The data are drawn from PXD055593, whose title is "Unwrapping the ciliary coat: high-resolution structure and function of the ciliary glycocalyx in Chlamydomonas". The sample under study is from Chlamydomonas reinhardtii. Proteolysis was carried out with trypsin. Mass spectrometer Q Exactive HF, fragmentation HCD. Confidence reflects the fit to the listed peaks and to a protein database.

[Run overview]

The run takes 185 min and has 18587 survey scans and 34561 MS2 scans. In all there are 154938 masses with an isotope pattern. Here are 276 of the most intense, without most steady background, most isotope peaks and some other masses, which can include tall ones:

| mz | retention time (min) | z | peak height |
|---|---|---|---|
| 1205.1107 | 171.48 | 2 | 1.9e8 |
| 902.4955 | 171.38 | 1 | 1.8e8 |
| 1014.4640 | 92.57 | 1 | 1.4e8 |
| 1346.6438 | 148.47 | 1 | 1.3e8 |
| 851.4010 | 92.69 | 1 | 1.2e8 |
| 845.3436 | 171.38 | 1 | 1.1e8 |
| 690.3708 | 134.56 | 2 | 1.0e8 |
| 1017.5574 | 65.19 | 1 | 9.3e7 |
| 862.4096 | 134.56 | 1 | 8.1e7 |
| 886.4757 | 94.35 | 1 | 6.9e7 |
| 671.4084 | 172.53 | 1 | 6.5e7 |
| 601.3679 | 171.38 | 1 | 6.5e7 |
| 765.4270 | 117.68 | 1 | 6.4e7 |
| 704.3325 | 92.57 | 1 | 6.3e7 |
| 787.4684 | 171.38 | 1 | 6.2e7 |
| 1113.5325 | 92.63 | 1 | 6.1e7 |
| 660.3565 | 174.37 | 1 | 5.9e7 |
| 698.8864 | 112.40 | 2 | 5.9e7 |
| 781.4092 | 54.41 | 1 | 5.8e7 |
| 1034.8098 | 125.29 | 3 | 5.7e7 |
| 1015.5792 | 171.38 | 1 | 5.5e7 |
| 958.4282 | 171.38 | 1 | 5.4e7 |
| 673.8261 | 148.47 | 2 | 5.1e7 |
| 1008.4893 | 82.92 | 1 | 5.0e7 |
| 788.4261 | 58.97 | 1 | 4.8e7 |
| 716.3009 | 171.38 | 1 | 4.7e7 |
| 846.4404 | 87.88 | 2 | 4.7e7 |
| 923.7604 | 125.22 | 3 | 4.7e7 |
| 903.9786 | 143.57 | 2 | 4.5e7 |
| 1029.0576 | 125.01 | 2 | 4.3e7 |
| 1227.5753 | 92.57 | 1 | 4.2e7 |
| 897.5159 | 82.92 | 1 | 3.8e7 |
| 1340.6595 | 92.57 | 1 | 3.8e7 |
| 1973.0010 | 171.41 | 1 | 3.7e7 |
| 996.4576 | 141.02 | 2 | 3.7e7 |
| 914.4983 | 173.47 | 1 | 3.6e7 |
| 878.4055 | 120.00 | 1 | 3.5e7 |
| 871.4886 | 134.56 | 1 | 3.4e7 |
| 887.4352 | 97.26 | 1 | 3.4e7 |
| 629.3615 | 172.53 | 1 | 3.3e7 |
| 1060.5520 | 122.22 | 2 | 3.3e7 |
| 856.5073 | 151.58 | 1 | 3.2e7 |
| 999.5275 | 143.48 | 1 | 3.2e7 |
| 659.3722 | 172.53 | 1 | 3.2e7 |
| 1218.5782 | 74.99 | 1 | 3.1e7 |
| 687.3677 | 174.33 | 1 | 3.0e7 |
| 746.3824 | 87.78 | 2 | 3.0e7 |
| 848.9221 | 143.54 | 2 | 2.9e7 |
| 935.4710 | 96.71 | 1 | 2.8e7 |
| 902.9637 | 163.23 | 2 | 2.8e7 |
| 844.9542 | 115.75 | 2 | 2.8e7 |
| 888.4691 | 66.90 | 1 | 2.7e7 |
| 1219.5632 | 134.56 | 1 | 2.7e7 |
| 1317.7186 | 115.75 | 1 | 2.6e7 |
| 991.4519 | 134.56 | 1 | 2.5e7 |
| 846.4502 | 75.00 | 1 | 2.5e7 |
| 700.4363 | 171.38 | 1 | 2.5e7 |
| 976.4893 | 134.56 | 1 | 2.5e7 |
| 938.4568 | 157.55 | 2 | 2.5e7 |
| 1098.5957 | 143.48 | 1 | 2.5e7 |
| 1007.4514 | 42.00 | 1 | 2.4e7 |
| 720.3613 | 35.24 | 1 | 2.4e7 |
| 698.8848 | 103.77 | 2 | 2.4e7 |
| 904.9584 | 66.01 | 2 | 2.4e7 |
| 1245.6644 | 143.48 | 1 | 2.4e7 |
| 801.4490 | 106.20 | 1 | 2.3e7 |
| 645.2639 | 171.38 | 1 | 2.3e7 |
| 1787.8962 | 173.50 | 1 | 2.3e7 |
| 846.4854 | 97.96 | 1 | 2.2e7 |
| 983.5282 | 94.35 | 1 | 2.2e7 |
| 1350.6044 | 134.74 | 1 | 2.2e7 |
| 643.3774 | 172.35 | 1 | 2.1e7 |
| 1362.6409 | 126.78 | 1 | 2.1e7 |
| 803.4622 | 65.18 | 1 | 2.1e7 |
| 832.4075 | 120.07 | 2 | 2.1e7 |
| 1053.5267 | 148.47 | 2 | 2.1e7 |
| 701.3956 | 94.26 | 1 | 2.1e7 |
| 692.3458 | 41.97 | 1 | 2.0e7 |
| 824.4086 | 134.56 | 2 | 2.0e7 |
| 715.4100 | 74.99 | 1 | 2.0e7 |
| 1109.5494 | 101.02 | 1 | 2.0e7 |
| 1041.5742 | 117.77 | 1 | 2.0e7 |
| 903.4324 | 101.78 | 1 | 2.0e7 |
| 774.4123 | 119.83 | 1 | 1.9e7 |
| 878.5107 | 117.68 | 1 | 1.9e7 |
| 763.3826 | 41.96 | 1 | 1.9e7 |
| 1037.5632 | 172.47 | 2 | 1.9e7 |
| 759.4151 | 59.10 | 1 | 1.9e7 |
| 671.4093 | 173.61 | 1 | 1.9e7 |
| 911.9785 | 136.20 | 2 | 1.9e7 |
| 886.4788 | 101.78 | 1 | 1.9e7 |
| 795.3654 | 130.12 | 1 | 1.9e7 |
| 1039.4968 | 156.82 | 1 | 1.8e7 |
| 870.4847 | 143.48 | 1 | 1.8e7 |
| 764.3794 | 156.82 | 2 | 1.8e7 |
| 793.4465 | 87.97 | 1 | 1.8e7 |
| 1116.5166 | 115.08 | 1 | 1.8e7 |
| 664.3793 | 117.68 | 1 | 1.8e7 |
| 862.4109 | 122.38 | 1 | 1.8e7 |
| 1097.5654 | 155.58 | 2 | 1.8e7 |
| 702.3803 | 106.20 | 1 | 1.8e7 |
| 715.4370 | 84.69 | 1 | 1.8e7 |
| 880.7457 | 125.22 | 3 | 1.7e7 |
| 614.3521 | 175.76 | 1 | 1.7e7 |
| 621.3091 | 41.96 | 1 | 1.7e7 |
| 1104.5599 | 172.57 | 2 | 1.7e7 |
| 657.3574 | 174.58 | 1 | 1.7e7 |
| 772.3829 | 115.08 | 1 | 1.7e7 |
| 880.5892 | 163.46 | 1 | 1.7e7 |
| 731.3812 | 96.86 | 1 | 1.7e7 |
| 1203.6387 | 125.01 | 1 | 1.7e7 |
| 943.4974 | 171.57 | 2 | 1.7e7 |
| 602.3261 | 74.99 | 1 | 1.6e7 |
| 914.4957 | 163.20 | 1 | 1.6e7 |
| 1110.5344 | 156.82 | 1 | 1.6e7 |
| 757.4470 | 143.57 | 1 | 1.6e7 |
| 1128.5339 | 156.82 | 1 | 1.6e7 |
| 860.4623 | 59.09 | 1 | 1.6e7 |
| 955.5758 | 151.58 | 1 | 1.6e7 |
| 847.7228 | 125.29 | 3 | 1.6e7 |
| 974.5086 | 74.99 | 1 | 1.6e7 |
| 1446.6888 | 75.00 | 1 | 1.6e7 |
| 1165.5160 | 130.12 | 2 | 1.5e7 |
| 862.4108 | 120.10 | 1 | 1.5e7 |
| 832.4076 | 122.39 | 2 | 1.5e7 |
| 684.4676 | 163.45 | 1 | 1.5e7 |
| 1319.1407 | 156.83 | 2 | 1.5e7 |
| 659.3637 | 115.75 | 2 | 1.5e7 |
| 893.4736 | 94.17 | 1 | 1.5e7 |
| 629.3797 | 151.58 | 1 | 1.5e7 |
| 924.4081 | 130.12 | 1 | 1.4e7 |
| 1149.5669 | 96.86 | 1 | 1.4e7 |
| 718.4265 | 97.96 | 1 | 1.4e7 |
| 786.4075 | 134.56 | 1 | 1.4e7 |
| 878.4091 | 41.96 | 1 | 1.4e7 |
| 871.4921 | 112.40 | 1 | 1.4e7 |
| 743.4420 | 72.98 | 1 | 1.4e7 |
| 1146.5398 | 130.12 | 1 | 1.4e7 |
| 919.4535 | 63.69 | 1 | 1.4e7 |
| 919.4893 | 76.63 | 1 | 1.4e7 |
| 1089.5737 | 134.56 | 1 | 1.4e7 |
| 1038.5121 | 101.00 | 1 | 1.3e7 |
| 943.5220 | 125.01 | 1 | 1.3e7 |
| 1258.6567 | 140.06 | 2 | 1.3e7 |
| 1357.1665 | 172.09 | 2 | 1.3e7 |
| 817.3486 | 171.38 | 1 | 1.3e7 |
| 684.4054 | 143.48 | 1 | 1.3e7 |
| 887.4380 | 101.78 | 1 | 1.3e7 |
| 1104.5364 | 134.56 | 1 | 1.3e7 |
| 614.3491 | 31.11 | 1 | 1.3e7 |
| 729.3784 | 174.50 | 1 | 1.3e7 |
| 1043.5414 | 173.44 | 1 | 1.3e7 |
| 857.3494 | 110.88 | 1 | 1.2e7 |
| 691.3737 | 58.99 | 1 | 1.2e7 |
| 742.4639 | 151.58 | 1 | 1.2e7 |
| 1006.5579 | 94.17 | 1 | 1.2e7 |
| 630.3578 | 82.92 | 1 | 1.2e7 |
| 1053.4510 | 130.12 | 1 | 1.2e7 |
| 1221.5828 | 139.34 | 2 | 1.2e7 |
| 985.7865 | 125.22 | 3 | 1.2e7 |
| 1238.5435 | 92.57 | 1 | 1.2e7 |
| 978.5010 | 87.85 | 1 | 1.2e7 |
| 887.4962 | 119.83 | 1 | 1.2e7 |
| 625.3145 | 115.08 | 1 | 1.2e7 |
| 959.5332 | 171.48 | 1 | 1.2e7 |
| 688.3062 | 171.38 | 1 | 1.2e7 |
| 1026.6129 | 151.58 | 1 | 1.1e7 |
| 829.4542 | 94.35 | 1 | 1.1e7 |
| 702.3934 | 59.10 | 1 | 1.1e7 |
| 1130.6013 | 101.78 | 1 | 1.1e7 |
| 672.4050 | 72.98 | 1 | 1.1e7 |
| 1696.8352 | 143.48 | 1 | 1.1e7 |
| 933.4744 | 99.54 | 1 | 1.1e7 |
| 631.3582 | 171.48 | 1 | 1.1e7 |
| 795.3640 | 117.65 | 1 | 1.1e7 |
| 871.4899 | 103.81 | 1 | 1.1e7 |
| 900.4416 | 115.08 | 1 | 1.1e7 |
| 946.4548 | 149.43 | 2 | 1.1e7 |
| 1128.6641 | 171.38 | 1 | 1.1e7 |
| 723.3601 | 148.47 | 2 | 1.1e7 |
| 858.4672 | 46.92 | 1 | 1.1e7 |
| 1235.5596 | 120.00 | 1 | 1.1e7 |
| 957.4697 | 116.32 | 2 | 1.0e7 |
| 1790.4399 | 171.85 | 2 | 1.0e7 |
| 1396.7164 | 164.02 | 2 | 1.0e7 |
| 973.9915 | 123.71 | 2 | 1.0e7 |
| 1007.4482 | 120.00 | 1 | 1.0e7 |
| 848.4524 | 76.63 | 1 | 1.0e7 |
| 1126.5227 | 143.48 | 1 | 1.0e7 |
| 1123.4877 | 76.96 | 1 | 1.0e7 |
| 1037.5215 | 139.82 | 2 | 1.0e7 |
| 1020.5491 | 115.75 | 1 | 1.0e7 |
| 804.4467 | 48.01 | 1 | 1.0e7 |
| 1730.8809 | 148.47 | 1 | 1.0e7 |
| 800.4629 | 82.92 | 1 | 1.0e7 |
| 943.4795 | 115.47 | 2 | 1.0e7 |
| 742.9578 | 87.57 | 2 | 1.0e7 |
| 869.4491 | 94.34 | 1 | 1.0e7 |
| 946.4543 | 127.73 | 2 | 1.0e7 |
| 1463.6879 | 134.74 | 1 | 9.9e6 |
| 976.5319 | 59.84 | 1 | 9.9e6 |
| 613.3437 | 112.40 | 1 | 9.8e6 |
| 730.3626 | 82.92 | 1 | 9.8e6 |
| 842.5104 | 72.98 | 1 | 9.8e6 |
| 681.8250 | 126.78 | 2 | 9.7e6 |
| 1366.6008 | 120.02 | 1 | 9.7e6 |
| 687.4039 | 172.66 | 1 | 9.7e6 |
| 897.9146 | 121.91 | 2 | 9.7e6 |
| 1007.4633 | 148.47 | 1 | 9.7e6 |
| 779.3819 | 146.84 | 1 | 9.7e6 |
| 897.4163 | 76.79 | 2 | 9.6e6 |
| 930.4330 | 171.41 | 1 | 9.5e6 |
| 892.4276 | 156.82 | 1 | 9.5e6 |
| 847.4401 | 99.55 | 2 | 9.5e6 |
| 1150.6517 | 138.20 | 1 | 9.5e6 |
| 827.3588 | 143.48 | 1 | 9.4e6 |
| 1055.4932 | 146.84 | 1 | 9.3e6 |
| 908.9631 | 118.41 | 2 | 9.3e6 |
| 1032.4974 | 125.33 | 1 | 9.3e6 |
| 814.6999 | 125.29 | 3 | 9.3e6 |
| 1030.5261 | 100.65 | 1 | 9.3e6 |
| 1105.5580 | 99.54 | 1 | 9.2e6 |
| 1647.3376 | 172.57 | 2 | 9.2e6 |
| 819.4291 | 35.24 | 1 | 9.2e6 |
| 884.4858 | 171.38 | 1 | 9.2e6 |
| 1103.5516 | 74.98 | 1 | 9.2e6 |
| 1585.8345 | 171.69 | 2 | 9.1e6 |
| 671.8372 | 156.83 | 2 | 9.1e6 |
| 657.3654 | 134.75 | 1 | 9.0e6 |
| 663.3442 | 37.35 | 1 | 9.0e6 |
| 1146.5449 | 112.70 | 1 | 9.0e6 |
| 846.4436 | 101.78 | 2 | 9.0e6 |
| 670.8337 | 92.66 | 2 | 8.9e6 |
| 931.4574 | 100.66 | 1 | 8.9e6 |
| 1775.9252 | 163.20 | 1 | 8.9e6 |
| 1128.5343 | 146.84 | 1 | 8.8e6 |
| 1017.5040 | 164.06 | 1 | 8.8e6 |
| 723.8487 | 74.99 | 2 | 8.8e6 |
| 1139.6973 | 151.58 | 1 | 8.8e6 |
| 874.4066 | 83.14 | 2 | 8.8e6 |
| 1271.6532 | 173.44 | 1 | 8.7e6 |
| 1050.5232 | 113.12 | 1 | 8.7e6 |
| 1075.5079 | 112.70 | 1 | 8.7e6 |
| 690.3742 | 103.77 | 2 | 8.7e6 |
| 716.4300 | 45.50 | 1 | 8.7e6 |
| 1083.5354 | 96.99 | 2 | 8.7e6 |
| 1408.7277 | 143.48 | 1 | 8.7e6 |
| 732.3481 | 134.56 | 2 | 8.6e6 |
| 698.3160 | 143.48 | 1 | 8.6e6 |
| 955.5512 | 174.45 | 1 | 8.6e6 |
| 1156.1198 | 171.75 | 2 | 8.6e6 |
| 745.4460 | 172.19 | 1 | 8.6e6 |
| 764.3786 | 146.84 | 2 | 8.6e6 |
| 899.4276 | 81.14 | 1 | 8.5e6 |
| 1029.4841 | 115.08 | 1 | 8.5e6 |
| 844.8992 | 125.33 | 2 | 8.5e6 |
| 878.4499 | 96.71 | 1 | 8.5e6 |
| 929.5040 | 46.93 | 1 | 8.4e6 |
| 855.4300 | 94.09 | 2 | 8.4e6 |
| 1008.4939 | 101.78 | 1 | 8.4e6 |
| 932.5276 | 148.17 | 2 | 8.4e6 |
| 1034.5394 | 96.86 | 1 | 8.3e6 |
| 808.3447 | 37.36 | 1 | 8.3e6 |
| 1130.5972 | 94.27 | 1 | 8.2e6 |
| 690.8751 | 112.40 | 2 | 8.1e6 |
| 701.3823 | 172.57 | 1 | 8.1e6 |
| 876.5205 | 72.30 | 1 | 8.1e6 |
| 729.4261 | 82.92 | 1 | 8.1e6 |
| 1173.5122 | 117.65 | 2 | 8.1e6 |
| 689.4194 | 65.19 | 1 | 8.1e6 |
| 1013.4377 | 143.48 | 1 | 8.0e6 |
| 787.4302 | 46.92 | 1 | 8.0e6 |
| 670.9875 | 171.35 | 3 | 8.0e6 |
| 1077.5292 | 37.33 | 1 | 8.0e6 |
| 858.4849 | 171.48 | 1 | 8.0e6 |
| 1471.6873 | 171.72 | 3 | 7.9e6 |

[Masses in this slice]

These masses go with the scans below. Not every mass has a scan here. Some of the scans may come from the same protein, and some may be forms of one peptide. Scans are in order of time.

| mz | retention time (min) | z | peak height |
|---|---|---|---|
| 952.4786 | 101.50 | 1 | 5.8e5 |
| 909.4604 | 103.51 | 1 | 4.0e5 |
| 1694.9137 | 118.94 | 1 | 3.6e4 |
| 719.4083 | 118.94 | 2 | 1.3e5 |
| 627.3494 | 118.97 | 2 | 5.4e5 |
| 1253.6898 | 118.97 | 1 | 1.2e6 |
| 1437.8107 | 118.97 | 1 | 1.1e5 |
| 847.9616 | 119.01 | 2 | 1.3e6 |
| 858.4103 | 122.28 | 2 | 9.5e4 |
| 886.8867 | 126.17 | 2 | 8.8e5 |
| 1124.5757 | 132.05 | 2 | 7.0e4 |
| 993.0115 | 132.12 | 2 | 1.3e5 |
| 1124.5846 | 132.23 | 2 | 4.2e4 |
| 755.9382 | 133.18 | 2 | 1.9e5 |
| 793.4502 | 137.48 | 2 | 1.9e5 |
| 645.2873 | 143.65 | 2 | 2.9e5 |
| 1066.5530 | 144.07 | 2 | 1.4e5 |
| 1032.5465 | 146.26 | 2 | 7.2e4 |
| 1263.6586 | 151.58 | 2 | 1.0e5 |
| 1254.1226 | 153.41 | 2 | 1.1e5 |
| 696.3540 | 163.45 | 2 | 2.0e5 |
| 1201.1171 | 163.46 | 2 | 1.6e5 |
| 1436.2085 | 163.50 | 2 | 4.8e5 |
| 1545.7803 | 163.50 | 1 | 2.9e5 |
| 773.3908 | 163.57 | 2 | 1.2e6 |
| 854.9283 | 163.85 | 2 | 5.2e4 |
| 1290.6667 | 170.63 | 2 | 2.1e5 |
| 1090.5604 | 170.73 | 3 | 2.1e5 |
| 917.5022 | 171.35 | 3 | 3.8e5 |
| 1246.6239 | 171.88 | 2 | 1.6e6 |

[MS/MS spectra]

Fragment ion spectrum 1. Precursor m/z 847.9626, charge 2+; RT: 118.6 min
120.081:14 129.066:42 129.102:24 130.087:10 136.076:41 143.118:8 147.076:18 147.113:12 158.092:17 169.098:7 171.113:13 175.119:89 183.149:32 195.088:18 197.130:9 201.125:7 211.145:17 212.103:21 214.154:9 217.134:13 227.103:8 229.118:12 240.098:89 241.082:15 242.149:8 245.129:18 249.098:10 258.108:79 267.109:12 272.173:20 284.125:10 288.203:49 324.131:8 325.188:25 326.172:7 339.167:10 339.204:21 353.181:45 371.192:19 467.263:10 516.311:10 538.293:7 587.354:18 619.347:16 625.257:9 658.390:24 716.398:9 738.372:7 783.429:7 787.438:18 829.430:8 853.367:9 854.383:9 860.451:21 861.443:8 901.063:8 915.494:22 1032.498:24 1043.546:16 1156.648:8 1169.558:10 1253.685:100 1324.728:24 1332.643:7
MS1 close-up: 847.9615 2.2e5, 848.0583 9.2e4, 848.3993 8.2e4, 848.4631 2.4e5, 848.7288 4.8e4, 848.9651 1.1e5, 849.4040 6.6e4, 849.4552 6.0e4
Leading candidate: EQLAPLQQAEAVEIR [very strong, 99%]
Matched peaks: internal-AV-CO at 143.118, y1-NH3 at 158.092, internal-AP at 169.098, internal-AV at 171.113, y1 at 175.119, internal-PL-CO at 183.149, internal-VE-CO at 201.125, internal-PL at 211.145, internal-QL-CO at 214.154, internal-VE at 229.118, b2-H2O at 240.098, b2-NH3 at 241.082, internal-QL at 242.149, b2 at 258.108, y2 at 288.203, internal-PLQ at 339.204, b3-H2O at 353.181, b3 at 371.192, internal-PLQQ at 467.263, y4 at 516.311, y5 at 587.354, y6 at 716.398, y14^2+ at 783.429, y7 at 787.438, y8 at 915.494, y9 at 1043.546, y10 at 1156.648, y11 at 1253.685, y12 at 1324.728

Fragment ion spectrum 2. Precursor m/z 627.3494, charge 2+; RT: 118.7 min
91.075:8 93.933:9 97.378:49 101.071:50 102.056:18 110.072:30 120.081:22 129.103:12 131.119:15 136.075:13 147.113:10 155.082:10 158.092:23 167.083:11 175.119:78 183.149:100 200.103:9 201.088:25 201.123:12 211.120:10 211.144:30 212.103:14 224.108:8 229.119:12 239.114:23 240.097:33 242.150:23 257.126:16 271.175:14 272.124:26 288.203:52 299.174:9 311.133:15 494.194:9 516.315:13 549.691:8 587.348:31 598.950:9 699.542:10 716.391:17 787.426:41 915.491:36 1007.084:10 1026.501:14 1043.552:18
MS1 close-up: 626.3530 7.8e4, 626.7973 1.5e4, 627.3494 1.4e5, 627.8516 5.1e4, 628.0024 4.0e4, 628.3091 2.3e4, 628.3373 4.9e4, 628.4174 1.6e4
Relative to scan 1, the neutral mass is about 441.23 Da lighter. Recurring here: scan 1's y1, y2, y4, y5, y6, y7, y8 and y9.
Leading candidate: PLQQAEAVEIR [very strong, 99%]
Matched peaks: imm(Q) at 101.071, imm(E) at 102.056, y1-NH3 at 158.092, y1 at 175.119, a2 at 183.149, internal-QA at 200.103, internal-AE at 201.088, internal-VE-CO at 201.123, b2 at 211.144, internal-VE at 229.119, internal-LQ at 242.150, internal-QQ at 257.126, y2-NH3 at 271.175, internal-AEA at 272.124, y2 at 288.203, y4 at 516.315, y5 at 587.348, y6 at 716.391, y7 at 787.426, y8 at 915.491, y9 at 1043.552

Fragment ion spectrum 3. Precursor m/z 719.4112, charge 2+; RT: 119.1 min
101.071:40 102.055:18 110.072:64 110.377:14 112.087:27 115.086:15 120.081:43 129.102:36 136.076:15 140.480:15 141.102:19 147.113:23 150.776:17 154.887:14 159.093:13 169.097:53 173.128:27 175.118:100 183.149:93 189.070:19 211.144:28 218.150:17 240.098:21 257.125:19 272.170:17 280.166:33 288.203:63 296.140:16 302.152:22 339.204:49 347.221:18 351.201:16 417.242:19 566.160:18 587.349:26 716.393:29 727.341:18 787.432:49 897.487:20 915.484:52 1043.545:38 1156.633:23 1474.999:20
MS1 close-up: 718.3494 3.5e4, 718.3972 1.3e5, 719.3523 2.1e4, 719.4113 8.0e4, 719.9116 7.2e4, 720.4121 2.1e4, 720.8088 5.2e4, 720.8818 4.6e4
Compared with scan 2, the neutral mass is about 184.12 Da heavier. The two peak together, so the shorter may have broken off the longer in the ion source. The peaks in common include that scan's y1, y2, y5, y6, y7, y8 and y9.
Leading candidate: LAPLQQAEAVEIR [very strong, 99%]
Matched peaks: imm(Q) at 101.071, imm(E) at 102.055, imm(R-NH3) at 112.087, y1 at 175.118, y2 at 288.203, internal-PLQ at 339.204, y3 at 417.242, y5 at 587.349, y6 at 716.393, y7 at 787.432, y8-H2O at 897.487, y8 at 915.484, y9 at 1043.545, y10 at 1156.633

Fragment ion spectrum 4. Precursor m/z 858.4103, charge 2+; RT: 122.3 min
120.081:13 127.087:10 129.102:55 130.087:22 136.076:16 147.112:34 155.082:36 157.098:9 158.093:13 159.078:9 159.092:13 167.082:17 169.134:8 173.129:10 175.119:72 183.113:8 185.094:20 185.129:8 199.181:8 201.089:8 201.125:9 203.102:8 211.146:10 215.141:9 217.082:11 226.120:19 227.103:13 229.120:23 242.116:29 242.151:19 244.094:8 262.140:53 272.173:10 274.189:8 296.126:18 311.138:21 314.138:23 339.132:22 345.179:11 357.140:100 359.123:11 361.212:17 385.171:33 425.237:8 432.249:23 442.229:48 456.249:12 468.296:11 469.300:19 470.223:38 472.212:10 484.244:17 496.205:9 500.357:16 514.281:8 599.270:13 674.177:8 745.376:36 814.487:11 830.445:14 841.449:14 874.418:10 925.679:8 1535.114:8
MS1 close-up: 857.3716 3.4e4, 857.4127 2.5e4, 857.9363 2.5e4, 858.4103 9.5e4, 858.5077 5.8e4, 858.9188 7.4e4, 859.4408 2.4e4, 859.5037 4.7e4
Leading candidate: PGSDLIQMEPSEAVDK [very strong, 99%]
Matched peaks: a2 at 127.087, y1-H2O at 129.102, y1-NH3 at 130.087, y1 at 147.112, b2 at 155.082, b3 at 242.116, y2 at 262.140, internal-EPS-H2O at 296.126, internal-EPS at 314.138, b4-H2O at 339.132, b4 at 357.140, y3 at 361.212, internal-PSEA at 385.171, y4 at 432.249, a5 at 442.229, b5 at 470.223, internal-PSEAV at 484.244, internal-PSEAVD at 599.270, y7 at 745.376, y8 at 874.418

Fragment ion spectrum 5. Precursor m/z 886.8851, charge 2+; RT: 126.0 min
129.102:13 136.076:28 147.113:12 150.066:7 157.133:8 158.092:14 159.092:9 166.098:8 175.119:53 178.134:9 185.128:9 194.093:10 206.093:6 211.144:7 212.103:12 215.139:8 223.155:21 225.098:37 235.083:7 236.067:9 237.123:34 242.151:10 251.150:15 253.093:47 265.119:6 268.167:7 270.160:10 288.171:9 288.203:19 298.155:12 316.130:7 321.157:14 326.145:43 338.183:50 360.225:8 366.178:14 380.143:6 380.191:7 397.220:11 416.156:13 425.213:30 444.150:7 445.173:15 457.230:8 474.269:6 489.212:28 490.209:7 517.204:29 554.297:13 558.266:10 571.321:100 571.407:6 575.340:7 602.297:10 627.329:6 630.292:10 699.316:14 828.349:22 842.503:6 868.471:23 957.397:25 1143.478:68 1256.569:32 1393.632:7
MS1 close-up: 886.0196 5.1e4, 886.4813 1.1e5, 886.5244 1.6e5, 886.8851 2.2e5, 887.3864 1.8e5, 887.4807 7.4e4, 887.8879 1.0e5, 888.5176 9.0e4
Leading candidate: TYDHLWEEMTEYR [very strong, 99%]
Matched peaks: imm(Y) at 136.076, y1-NH3 at 158.092, imm(W) at 159.092, y1 at 175.119, a2 at 237.123, b2 at 265.119, y2-NH3 at 321.157, y2 at 338.183, internal-DHL at 366.178, b3 at 380.143, internal-YDH at 416.156, internal-WEE at 445.173, a4 at 489.212, b4 at 517.204, a5 at 602.297, b5 at 630.292, y5 at 699.316, y6 at 828.349, y7 at 957.397, y8 at 1143.478, y9 at 1256.569, y10 at 1393.632

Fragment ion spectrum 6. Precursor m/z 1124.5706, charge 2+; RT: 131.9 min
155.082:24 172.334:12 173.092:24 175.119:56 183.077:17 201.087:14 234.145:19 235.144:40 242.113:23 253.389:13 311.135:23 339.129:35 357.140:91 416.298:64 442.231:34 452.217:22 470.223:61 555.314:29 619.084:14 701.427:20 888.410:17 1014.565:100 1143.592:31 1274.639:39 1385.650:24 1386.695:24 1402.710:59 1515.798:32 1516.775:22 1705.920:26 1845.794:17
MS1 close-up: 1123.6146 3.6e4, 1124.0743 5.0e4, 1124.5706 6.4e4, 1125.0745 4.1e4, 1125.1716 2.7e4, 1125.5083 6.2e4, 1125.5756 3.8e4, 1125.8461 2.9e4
Leading candidate: YVPGSDLIQMEPSEAVDKLR with an M+1 precursor [strong, 90%]
Matched peaks: internal-PG at 155.082, internal-EA-CO at 173.092, y1 at 175.119, internal-EA-H2O at 183.077, internal-EA at 201.087, a2 at 235.144, internal-PGS at 242.113, internal-PGSD at 357.140, y3 at 416.298, internal-PGSDL at 470.223, y6 at 701.427, y9 at 1014.565, y10 at 1143.592, y11 at 1274.639, y12-NH3 at 1385.650, y12 at 1402.710, y13 at 1515.798

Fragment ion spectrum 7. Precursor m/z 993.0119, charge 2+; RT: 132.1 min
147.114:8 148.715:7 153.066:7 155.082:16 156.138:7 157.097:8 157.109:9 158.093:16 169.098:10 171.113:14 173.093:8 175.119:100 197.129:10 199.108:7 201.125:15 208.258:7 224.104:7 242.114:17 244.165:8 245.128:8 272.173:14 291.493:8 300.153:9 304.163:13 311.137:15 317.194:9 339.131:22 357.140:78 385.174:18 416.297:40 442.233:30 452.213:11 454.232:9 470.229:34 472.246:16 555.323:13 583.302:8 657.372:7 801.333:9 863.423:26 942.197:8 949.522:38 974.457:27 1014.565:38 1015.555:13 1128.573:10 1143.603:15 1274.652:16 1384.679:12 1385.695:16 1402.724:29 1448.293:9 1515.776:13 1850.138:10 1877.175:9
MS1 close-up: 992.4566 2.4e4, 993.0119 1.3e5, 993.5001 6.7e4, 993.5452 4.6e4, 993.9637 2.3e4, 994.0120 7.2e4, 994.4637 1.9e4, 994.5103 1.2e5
Compared with scan 4, this peptide measures about 269.20 Da heavier. Recurring here: that scan's b2, b3, b4 and b5. Shifted by that mass: scan 4's y7 to 1014.565 (y9 here), y8 to 1143.603 (y10 here).
Leading candidate: PGSDLIQMEPSEAVDKLR [very strong, 99%]
Matched peaks: b2 at 155.082, y1-H2O at 157.109, y1-NH3 at 158.093, internal-AV at 171.113, y1 at 175.119, b3-H2O at 224.104, b3 at 242.114, internal-EAV at 300.153, b4-H2O at 339.131, b4 at 357.140, internal-PSEA at 385.174, y3 at 416.297, a5 at 442.233, b5-H2O at 452.213, b5 at 470.229, b6 at 583.302, y9 at 1014.565, y10 at 1143.603, y11 at 1274.652, y12-H2O at 1384.679, y12-NH3 at 1385.695, y12 at 1402.724, y13 at 1515.776

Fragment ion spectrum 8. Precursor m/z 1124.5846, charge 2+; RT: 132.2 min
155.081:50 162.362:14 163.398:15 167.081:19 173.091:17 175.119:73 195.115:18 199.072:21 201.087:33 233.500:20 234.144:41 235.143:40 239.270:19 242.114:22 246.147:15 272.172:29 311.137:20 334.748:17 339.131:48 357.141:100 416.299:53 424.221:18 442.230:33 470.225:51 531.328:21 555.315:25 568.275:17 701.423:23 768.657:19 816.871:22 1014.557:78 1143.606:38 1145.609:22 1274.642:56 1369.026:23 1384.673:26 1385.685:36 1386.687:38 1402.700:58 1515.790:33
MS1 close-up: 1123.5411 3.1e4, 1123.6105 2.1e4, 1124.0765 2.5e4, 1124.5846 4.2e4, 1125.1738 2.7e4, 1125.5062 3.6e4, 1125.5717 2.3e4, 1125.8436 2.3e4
Leading candidate: YVPGSDLIQMEPSEAVDKLR with an M+1 precursor [strong, 90%]
Matched peaks: internal-PG at 155.081, internal-EA-CO at 173.091, y1 at 175.119, internal-EA at 201.087, a2 at 235.143, internal-PGS at 242.114, internal-PGSD at 357.141, y3 at 416.299, internal-PGSDL at 470.225, y4 at 531.328, y6 at 701.423, y9 at 1014.557, y10 at 1143.606, y11 at 1274.642, y12-H2O at 1384.673, y12-NH3 at 1385.685, y12-NH3 isotope at 1386.687, y12 at 1402.700, y13 at 1515.790

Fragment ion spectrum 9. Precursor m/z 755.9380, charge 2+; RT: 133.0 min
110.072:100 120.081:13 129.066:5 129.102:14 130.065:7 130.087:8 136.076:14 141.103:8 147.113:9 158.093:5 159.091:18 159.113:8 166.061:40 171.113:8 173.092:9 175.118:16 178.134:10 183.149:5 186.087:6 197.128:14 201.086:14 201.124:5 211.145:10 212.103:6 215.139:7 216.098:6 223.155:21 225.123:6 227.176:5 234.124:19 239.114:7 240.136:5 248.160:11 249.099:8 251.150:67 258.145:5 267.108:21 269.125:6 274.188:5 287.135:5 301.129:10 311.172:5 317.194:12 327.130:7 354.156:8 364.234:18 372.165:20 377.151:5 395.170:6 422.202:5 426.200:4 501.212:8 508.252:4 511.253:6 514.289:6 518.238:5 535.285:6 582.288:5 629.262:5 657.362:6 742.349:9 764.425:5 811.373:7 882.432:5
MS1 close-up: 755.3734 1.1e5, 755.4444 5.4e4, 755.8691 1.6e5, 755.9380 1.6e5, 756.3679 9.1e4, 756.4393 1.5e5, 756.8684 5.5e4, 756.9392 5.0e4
Leading candidate: IHILESAIVTWTK [very strong, 99%]
Matched peaks: imm(H) at 110.072, y1-H2O at 129.102, y1-NH3 at 130.087, y1 at 147.113, imm(W) at 159.091, a2 at 223.155, y2 at 248.160, b2 at 251.150, b3 at 364.234, y4 at 535.285, b7 at 764.425

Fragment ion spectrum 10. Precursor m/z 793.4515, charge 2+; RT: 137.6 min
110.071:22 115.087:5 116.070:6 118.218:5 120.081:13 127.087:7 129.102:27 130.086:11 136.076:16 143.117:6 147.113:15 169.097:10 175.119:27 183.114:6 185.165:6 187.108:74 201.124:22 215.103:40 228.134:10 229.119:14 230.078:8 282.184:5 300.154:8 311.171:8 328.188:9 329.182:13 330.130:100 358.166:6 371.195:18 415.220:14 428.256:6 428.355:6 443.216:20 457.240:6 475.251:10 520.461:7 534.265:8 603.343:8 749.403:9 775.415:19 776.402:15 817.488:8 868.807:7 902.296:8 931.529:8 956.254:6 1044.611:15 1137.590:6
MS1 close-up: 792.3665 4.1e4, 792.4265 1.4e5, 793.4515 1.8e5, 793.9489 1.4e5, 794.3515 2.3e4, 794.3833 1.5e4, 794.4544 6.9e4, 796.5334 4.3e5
Leading candidate: DVDLVLNTIKDNVK [very strong, 99%]
Matched peaks: y1-H2O at 129.102, y1-NH3 at 130.086, y1 at 147.113, a2 at 187.108, internal-DL-CO at 201.124, b2 at 215.103, internal-LN at 228.134, internal-DL at 229.119, internal-DN at 230.078, internal-LNT-H2O at 311.171, internal-VDL at 328.188, internal-LNT at 329.182, b3 at 330.130, a4 at 415.220, b4 at 443.216, y4-H2O at 457.240, y4 at 475.251, y5 at 603.343, y7 at 817.488, y8 at 931.529, y9 at 1044.611

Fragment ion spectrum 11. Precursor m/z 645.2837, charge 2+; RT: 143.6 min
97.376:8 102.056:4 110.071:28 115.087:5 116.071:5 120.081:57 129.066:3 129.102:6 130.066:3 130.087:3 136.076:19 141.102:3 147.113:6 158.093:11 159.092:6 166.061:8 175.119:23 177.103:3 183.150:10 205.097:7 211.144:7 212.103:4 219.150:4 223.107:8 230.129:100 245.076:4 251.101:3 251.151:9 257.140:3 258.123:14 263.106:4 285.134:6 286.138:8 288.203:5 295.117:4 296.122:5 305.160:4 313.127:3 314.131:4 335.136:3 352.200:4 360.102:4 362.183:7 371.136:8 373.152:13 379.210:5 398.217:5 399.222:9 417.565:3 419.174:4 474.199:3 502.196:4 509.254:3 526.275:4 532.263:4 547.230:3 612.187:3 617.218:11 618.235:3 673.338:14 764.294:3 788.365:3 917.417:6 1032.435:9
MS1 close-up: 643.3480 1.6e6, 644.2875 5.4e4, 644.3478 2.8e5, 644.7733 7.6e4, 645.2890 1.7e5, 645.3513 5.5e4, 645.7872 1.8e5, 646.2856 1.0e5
Leading candidate: QFD(-h2o)EDFFGFR [weak, 40%]
Matched peaks: imm(E) at 102.056, imm(F) at 120.081, y1-NH3 at 158.093, y1 at 175.119, b2-H2O at 258.123, y2-NH3 at 305.160, y3-NH3 at 362.183, b3 at 373.152, y3 at 379.210, a4 at 474.199, b4 at 502.196, y4-NH3 at 509.254, y4 at 526.275, b5 at 617.218, y5 at 673.338, b6 at 764.294, y6 at 788.365, y7 at 917.417

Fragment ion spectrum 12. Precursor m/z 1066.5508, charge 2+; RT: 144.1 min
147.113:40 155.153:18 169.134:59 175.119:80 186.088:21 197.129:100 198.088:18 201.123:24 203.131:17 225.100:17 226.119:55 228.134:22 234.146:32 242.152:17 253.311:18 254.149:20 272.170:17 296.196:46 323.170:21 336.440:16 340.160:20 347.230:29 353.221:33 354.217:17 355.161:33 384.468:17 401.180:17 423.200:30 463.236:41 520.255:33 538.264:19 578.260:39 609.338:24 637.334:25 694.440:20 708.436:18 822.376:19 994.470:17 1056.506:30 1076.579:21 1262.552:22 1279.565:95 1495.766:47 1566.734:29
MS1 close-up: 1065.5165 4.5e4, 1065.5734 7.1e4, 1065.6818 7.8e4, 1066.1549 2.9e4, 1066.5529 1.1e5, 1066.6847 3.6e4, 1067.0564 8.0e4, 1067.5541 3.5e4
Leading candidate: PPQNTVPTLQPEQSMHSLK [strong, 85%]
Matched peaks: y1 at 147.113, b3 at 323.170, y3 at 347.230, b5-H2O at 520.255, b5 at 538.264, a6 at 609.338, b6 at 637.334, y9 at 1056.506, b10 at 1076.579, y13 at 1495.766

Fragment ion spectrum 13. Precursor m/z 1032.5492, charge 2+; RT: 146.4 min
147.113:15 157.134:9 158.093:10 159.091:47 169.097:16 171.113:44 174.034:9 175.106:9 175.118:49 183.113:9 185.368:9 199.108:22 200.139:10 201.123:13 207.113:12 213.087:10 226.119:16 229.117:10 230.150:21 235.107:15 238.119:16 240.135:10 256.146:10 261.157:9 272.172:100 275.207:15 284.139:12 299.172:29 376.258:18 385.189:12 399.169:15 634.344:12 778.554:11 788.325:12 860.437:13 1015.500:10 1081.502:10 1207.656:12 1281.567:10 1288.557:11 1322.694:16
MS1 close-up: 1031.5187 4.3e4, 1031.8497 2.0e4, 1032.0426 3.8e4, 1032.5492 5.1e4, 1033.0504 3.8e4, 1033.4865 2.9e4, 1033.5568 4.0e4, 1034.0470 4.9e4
Leading candidate: TPWDKIDVDFLVEETKK with an M+1 precursor [very strong, 99%]
Matched peaks: y1 at 147.113, imm(W) at 159.091, a2 at 171.113, b2 at 199.108, y2 at 275.207, y3 at 376.258, b3 at 385.189, internal-PWD at 399.169, y5 at 634.344, y10 at 1207.656, y11 at 1322.694

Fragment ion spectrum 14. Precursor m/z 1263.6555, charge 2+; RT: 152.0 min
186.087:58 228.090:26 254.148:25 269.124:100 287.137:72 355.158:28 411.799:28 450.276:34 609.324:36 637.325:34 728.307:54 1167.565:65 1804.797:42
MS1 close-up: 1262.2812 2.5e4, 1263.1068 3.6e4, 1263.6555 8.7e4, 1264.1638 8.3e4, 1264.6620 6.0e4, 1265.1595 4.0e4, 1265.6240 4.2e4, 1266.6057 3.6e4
Leading candidate: GQTLLPLPPQNTVPTLQPEQSMH [weak, 60%]
Matched peaks: b2 at 186.087, b3-H2O at 269.124, b3 at 287.137, internal-QPE at 355.158, y6 at 728.307, y10 at 1167.565

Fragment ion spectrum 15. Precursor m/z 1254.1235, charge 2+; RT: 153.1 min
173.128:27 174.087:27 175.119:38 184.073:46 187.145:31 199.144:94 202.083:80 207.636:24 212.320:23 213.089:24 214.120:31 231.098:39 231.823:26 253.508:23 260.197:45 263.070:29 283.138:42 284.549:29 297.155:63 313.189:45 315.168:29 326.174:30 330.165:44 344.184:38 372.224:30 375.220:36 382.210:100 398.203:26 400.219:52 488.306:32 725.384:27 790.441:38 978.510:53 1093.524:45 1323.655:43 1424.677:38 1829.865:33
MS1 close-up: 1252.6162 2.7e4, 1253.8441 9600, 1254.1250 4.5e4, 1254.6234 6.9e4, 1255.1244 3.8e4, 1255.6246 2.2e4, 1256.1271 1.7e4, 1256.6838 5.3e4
Leading candidate: VVNSITELYTFM(ox)DTSNSTLDLK [strong, 90%]
Matched peaks: b2 at 199.144, y2 at 260.197, internal-NSI-H2O at 297.155, b3 at 313.189, internal-NSI at 315.168, internal-ITE-H2O at 326.174, internal-TLD at 330.165, internal-ITE at 344.184, a4 at 372.224, y3 at 375.220, b4-H2O at 382.210, b4 at 400.219, y4 at 488.306, b7-H2O at 725.384, y7 at 790.441, y9 at 978.510, y10 at 1093.524

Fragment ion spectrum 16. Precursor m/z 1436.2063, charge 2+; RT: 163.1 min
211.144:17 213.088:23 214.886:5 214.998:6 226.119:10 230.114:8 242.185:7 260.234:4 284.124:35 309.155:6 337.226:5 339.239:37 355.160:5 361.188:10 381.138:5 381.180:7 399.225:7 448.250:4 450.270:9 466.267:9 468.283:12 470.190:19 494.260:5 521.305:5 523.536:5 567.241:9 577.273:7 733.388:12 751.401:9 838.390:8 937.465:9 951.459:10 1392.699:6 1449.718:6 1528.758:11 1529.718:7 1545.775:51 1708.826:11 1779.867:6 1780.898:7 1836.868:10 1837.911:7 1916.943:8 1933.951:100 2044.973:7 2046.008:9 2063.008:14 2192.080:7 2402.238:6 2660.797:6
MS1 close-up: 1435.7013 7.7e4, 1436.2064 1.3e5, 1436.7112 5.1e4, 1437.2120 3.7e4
Leading candidate: ADPDAPLKEPGAYPGPLTELNFWSER with an M+1 precursor [strong, 90%]
Matched peaks: internal-PL at 211.144, internal-DP at 213.088, internal-PGA at 226.119, internal-LK at 242.185, b3 at 284.124, internal-PLK at 339.239, internal-EPGA at 355.160, b4-H2O at 381.138, internal-PDAP at 381.180, internal-PGPLT at 466.267, internal-PLKE at 468.283, b5 at 470.190, internal-PDAPL at 494.260, b6 at 567.241, y4 at 577.273, y6 at 838.390, b9 at 937.465, y7 at 951.459, y13-NH3 at 1528.758, y13 at 1545.775, y14 at 1708.826, y15 at 1779.867, y16 at 1836.868, y17-NH3 at 1916.943, y17 at 1933.951, y18-H2O at 2044.973, y18 at 2063.008

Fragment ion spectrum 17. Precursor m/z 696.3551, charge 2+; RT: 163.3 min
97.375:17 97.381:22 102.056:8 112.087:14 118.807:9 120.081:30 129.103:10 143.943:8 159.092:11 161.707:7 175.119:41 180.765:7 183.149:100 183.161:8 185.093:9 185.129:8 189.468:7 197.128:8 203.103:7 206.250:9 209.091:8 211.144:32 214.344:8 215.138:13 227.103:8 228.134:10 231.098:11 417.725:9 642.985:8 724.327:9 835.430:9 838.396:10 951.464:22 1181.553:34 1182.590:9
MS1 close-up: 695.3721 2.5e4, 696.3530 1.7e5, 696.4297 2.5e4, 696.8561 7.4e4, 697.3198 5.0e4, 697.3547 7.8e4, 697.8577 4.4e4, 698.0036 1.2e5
Leading candidate: PLTELNFWSER [very strong, 99%]
Matched peaks: imm(E) at 102.056, imm(R-NH3) at 112.087, imm(F) at 120.081, imm(W) at 159.092, y1 at 175.119, a2 at 183.149, internal-LT-H2O at 197.128, internal-TE-CO at 203.103, b2 at 211.144, internal-LT at 215.138, internal-LN at 228.134, internal-TE at 231.098, y5 at 724.327, y6 at 838.396, y7 at 951.464, y9 at 1181.553

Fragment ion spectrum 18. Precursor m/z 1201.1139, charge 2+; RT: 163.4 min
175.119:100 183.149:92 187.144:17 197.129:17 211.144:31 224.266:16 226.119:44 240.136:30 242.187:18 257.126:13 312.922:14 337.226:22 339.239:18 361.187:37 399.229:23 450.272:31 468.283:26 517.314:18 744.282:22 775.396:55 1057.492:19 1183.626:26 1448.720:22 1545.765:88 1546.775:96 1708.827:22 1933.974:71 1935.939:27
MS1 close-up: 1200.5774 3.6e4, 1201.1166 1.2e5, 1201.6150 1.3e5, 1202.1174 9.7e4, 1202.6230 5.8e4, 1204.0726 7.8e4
Leading candidate: PLKEPGAYPGPLTELNFWSER [strong, 90%]
Matched peaks: y1 at 175.119, a2 at 183.149, b2 at 211.144, internal-PGA at 226.119, internal-LK at 242.187, b3 at 339.239, b4-H2O at 450.272, b4 at 468.283, y12 at 1448.720, y13 at 1545.765, y13 isotope at 1546.775, y14 at 1708.827

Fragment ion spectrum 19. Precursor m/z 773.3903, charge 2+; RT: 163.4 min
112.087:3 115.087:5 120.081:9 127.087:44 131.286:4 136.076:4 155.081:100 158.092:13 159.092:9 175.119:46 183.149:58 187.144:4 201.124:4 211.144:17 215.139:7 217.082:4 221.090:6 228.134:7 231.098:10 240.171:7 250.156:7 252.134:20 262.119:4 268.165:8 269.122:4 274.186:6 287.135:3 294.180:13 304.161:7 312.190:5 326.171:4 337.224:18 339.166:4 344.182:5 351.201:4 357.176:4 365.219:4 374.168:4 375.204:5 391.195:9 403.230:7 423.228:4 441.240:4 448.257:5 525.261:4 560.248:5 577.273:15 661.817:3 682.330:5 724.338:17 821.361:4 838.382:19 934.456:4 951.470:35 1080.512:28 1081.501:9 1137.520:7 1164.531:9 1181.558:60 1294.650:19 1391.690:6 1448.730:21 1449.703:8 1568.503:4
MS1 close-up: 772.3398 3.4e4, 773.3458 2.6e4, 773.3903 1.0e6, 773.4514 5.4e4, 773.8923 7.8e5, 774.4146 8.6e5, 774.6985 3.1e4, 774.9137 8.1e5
Against scan 17, the neutral mass is about 154.07 Da heavier. Recurring here: that scan's y1, y5, y6, y7 and y9. Moved by the same mass: that scan's b2 to 365.219 (b4 here).
Leading candidate: PGPLTELNFWSER [very strong, 99%]
Matched peaks: imm(R-NH3) at 112.087, imm(F) at 120.081, a2 at 127.087, b2 at 155.081, y1-NH3 at 158.092, imm(W) at 159.092, y1 at 175.119, internal-PL-CO at 183.149, internal-LT-CO at 187.144, internal-PL at 211.144, internal-LT at 215.139, internal-SE at 217.082, internal-LN at 228.134, internal-TE at 231.098, b3 at 252.134, internal-NF at 262.119, internal-GPL at 268.165, y2-NH3 at 287.135, internal-PLT-H2O at 294.180, y2 at 304.161, internal-PLT at 312.190, internal-LTE-H2O at 326.171, a4 at 337.224, internal-ELN-H2O at 339.166, internal-LTE at 344.182, internal-ELN at 357.176, b4 at 365.219, y3-NH3 at 374.168, internal-LNF at 375.204, y3 at 391.195, b5-H2O at 448.257, y4-NH3 at 560.248, y4 at 577.273, y5 at 724.338, y6-NH3 at 821.361, y6 at 838.382, y7 at 951.470, y8 at 1080.512, y9-NH3 at 1164.531, y9 at 1181.558, y10 at 1294.650, y11 at 1391.690, y12 at 1448.730

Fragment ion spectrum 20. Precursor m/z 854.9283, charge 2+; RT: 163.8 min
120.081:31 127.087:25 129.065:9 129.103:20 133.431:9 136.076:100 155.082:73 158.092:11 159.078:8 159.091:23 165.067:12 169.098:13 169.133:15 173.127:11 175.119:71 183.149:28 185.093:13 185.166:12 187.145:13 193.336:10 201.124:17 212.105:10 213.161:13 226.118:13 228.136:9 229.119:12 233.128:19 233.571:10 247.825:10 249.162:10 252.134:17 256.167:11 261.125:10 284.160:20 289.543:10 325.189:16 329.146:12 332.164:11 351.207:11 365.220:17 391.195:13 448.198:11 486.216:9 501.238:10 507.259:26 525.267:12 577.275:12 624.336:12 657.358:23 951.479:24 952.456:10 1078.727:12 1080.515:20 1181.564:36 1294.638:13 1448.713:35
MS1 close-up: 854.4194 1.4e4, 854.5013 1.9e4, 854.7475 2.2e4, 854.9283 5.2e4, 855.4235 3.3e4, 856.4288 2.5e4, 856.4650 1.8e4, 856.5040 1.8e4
Compared with scan 19, this peptide measures about 163.08 Da heavier. The peaks in common include that scan's y1, y3, y4, y7, y8, y9, y10 and y12.
Leading candidate: YPGPLTELNFWSER [very strong, 99%]
Matched peaks: imm(F) at 120.081, internal-PG-CO at 127.087, imm(Y) at 136.076, internal-PG at 155.082, y1-NH3 at 158.092, imm(W) at 159.091, y1 at 175.119, internal-LN at 228.136, a2 at 233.128, internal-PGP at 252.134, b2 at 261.125, internal-PGPL at 365.220, y3 at 391.195, internal-NFW at 448.198, y4 at 577.275, y7 at 951.479, y8 at 1080.515, y9 at 1181.564, y10 at 1294.638, y12 at 1448.713

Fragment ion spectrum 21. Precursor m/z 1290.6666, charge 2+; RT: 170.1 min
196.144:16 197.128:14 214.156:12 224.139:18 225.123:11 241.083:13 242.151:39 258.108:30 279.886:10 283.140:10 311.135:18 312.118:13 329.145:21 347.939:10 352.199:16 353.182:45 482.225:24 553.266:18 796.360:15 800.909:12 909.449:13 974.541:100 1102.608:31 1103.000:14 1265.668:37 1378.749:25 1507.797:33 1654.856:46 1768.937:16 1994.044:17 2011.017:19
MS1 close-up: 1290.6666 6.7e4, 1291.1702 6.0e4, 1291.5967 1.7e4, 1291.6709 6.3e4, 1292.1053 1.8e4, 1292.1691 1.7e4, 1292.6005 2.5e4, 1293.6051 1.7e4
Leading candidate: QLQEAQDLFELYQPGYLQLQR [strong, 90%]
Matched peaks: a2 at 214.156, b2-H2O at 224.139, b2-NH3 at 225.123, b2 at 242.151, internal-QE at 258.108, internal-QPG at 283.140, internal-QEA-H2O at 311.135, internal-QEA at 329.145, b3-H2O at 352.199, b3-NH3 at 353.182, b4-NH3 at 482.225, b5-NH3 at 553.266, b7-NH3 at 796.360, b8-NH3 at 909.449, y8 at 974.541, y9 at 1102.608, y10 at 1265.668, y11 at 1378.749, y12 at 1507.797, y13 at 1654.856, y16 at 2011.017

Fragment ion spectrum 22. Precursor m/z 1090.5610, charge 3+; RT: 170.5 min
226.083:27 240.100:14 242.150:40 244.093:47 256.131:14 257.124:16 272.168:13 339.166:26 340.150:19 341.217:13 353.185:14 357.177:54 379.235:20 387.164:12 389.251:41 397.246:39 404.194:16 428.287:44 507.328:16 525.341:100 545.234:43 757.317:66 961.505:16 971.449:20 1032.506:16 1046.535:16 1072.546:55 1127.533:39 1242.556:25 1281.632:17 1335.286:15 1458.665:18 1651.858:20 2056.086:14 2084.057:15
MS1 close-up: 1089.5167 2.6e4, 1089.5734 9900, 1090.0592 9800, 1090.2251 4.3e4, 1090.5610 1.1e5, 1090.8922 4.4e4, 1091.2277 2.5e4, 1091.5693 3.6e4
Leading candidate: QDLQATLQQFITDNGVTLPDGTRDDPPLAK with an M+2 precursor [very weak, 35%]; alternatively QDLQATLQQFITDN(deam)GVTLPDGTRDDPPLAK with an M+1 precursor [very weak, 20%]
A deamidated peptide is hard to tell from a heavier isotope of the unmodified one.
Matched peaks, assuming the first: b2-H2O at 226.083, b2 at 244.093, b3-H2O at 339.166, b3-NH3 at 340.150, b3 at 357.177, internal-PPLA at 379.235, internal-RDD at 387.164, internal-QQF at 404.194, y4 at 428.287, y5 at 525.341, y12 at 1281.632, y16 at 1651.858, b19 at 2084.057

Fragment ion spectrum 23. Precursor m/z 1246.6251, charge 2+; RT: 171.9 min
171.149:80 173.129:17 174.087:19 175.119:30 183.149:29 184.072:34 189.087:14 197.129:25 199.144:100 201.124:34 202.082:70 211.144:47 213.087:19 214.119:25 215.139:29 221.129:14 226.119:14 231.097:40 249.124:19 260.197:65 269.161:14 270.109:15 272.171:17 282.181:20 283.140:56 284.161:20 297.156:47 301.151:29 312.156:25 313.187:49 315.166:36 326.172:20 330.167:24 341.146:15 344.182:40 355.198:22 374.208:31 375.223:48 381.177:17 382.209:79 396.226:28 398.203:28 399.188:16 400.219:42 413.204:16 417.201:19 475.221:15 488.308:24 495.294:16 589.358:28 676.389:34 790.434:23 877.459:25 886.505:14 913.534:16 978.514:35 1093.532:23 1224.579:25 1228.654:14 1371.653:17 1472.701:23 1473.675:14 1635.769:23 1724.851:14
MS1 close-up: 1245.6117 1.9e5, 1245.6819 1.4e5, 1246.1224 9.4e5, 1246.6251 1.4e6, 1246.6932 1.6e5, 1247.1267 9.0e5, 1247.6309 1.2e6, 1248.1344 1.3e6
Leading candidate: VVNSITELYTFMDTSNSTLDLK with an M+1 precursor [very strong, 99%]
Matched peaks: a2 at 171.149, internal-SI-CO at 173.129, internal-NS-CO at 174.087, internal-NS-H2O at 184.072, internal-TS at 189.087, internal-IT-H2O at 197.129, b2 at 199.144, internal-SI at 201.124, internal-NS at 202.082, internal-TE-H2O at 213.087, internal-VN at 214.119, internal-IT at 215.139, internal-TF-CO at 221.129, internal-TE at 231.097, internal-TF at 249.124, y2 at 260.197, internal-VNS-H2O at 283.140, internal-NSI-H2O at 297.156, internal-VNS at 301.151, internal-TLD-H2O at 312.156, b3 at 313.187, internal-NSI at 315.166, internal-ITE-H2O at 326.172, internal-TLD at 330.167, internal-ITE at 344.182, y3 at 375.223, b4-H2O at 382.209, b4 at 400.219, internal-STLD at 417.201, y4 at 488.308, b5-H2O at 495.294, y5 at 589.358, y6 at 676.389, y7 at 790.434, y8 at 877.459, y9 at 978.514, y10 at 1093.532, y11 at 1224.579, y12 at 1371.653, y13 at 1472.701, y14 at 1635.769

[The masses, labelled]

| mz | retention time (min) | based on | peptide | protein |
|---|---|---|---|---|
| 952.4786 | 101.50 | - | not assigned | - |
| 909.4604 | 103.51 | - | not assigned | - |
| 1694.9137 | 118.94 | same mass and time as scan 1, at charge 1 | EQLAPLQQAEAVEIR | ODA4 |
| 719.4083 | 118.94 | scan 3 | LAPLQQAEAVEIR | ODA4 |
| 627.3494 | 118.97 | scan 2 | PLQQAEAVEIR | ODA4 |
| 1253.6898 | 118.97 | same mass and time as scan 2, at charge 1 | PLQQAEAVEIR | ODA4 |
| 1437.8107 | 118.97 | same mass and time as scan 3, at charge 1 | LAPLQQAEAVEIR | ODA4 |
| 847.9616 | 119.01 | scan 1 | EQLAPLQQAEAVEIR | ODA4 |
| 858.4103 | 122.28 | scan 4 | PGSDLIQMEPSEAVDK | ODA4 |
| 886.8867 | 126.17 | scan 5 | TYDHLWEEMTEYR | ODA4 |
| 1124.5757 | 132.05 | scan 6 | YVPGSDLIQMEPSEAVDKLR with an M+1 precursor | ODA4 |
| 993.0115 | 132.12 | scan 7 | PGSDLIQMEPSEAVDKLR | ODA4 |
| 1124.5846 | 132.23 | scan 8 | YVPGSDLIQMEPSEAVDKLR with an M+1 precursor | ODA4 |
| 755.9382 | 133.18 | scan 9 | IHILESAIVTWTK | ODA4 |
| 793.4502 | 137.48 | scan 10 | DVDLVLNTIKDNVK | ODA4 |
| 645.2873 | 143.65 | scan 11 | QFD(-h2o)EDFFGFR (only a guess) | ODA4, if the peptide is right |
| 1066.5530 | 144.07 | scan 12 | PPQNTVPTLQPEQSMHSLK | ODA4 |
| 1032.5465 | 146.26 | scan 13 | TPWDKIDVDFLVEETKK with an M+1 precursor | ODA4 |
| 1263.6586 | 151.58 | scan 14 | GQTLLPLPPQNTVPTLQPEQSMH (uncertain) | ODA4, if the peptide is right |
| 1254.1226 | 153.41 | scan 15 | VVNSITELYTFM(ox)DTSNSTLDLK | ODA4 |
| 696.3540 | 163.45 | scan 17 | PLTELNFWSER | ODA4 |
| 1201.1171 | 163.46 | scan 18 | PLKEPGAYPGPLTELNFWSER | ODA4 |
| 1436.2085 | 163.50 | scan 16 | ADPDAPLKEPGAYPGPLTELNFWSER with an M+1 precursor | ODA4 |
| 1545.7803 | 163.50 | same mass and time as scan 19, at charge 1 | PGPLTELNFWSER | ODA4 |
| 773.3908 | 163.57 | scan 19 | PGPLTELNFWSER | ODA4 |
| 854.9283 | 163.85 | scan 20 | YPGPLTELNFWSER | ODA4 |
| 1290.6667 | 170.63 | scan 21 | QLQEAQDLFELYQPGYLQLQR | ODA4 |
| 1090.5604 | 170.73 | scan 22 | QDLQATLQQFITDNGVTLPDGTRDDPPLAK with an M+2 precursor (only a guess) | ODA4, if the peptide is right |
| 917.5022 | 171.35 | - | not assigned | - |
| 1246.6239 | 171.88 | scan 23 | VVNSITELYTFMDTSNSTLDLK with an M+1 precursor | ODA4 |

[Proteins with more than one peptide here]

- Scans 1, 2, 3, 4, 5, 6, 7, 8, 9, 10, 12, 13, 15, 16, 17, 18, 19, 20, 21 and 23: 18 peptides of Dynein beta chain, flagellar outer arm (ODA4, Q39565). These scans cover residues 175-193, 198-210, 218-243, 362-381, 623-635, 807-820, 1118-1139, 1241-1255, 1320-1340 and 1368-1384 of its 4568 residues. Scans 11, 14 and 22 may belong here too.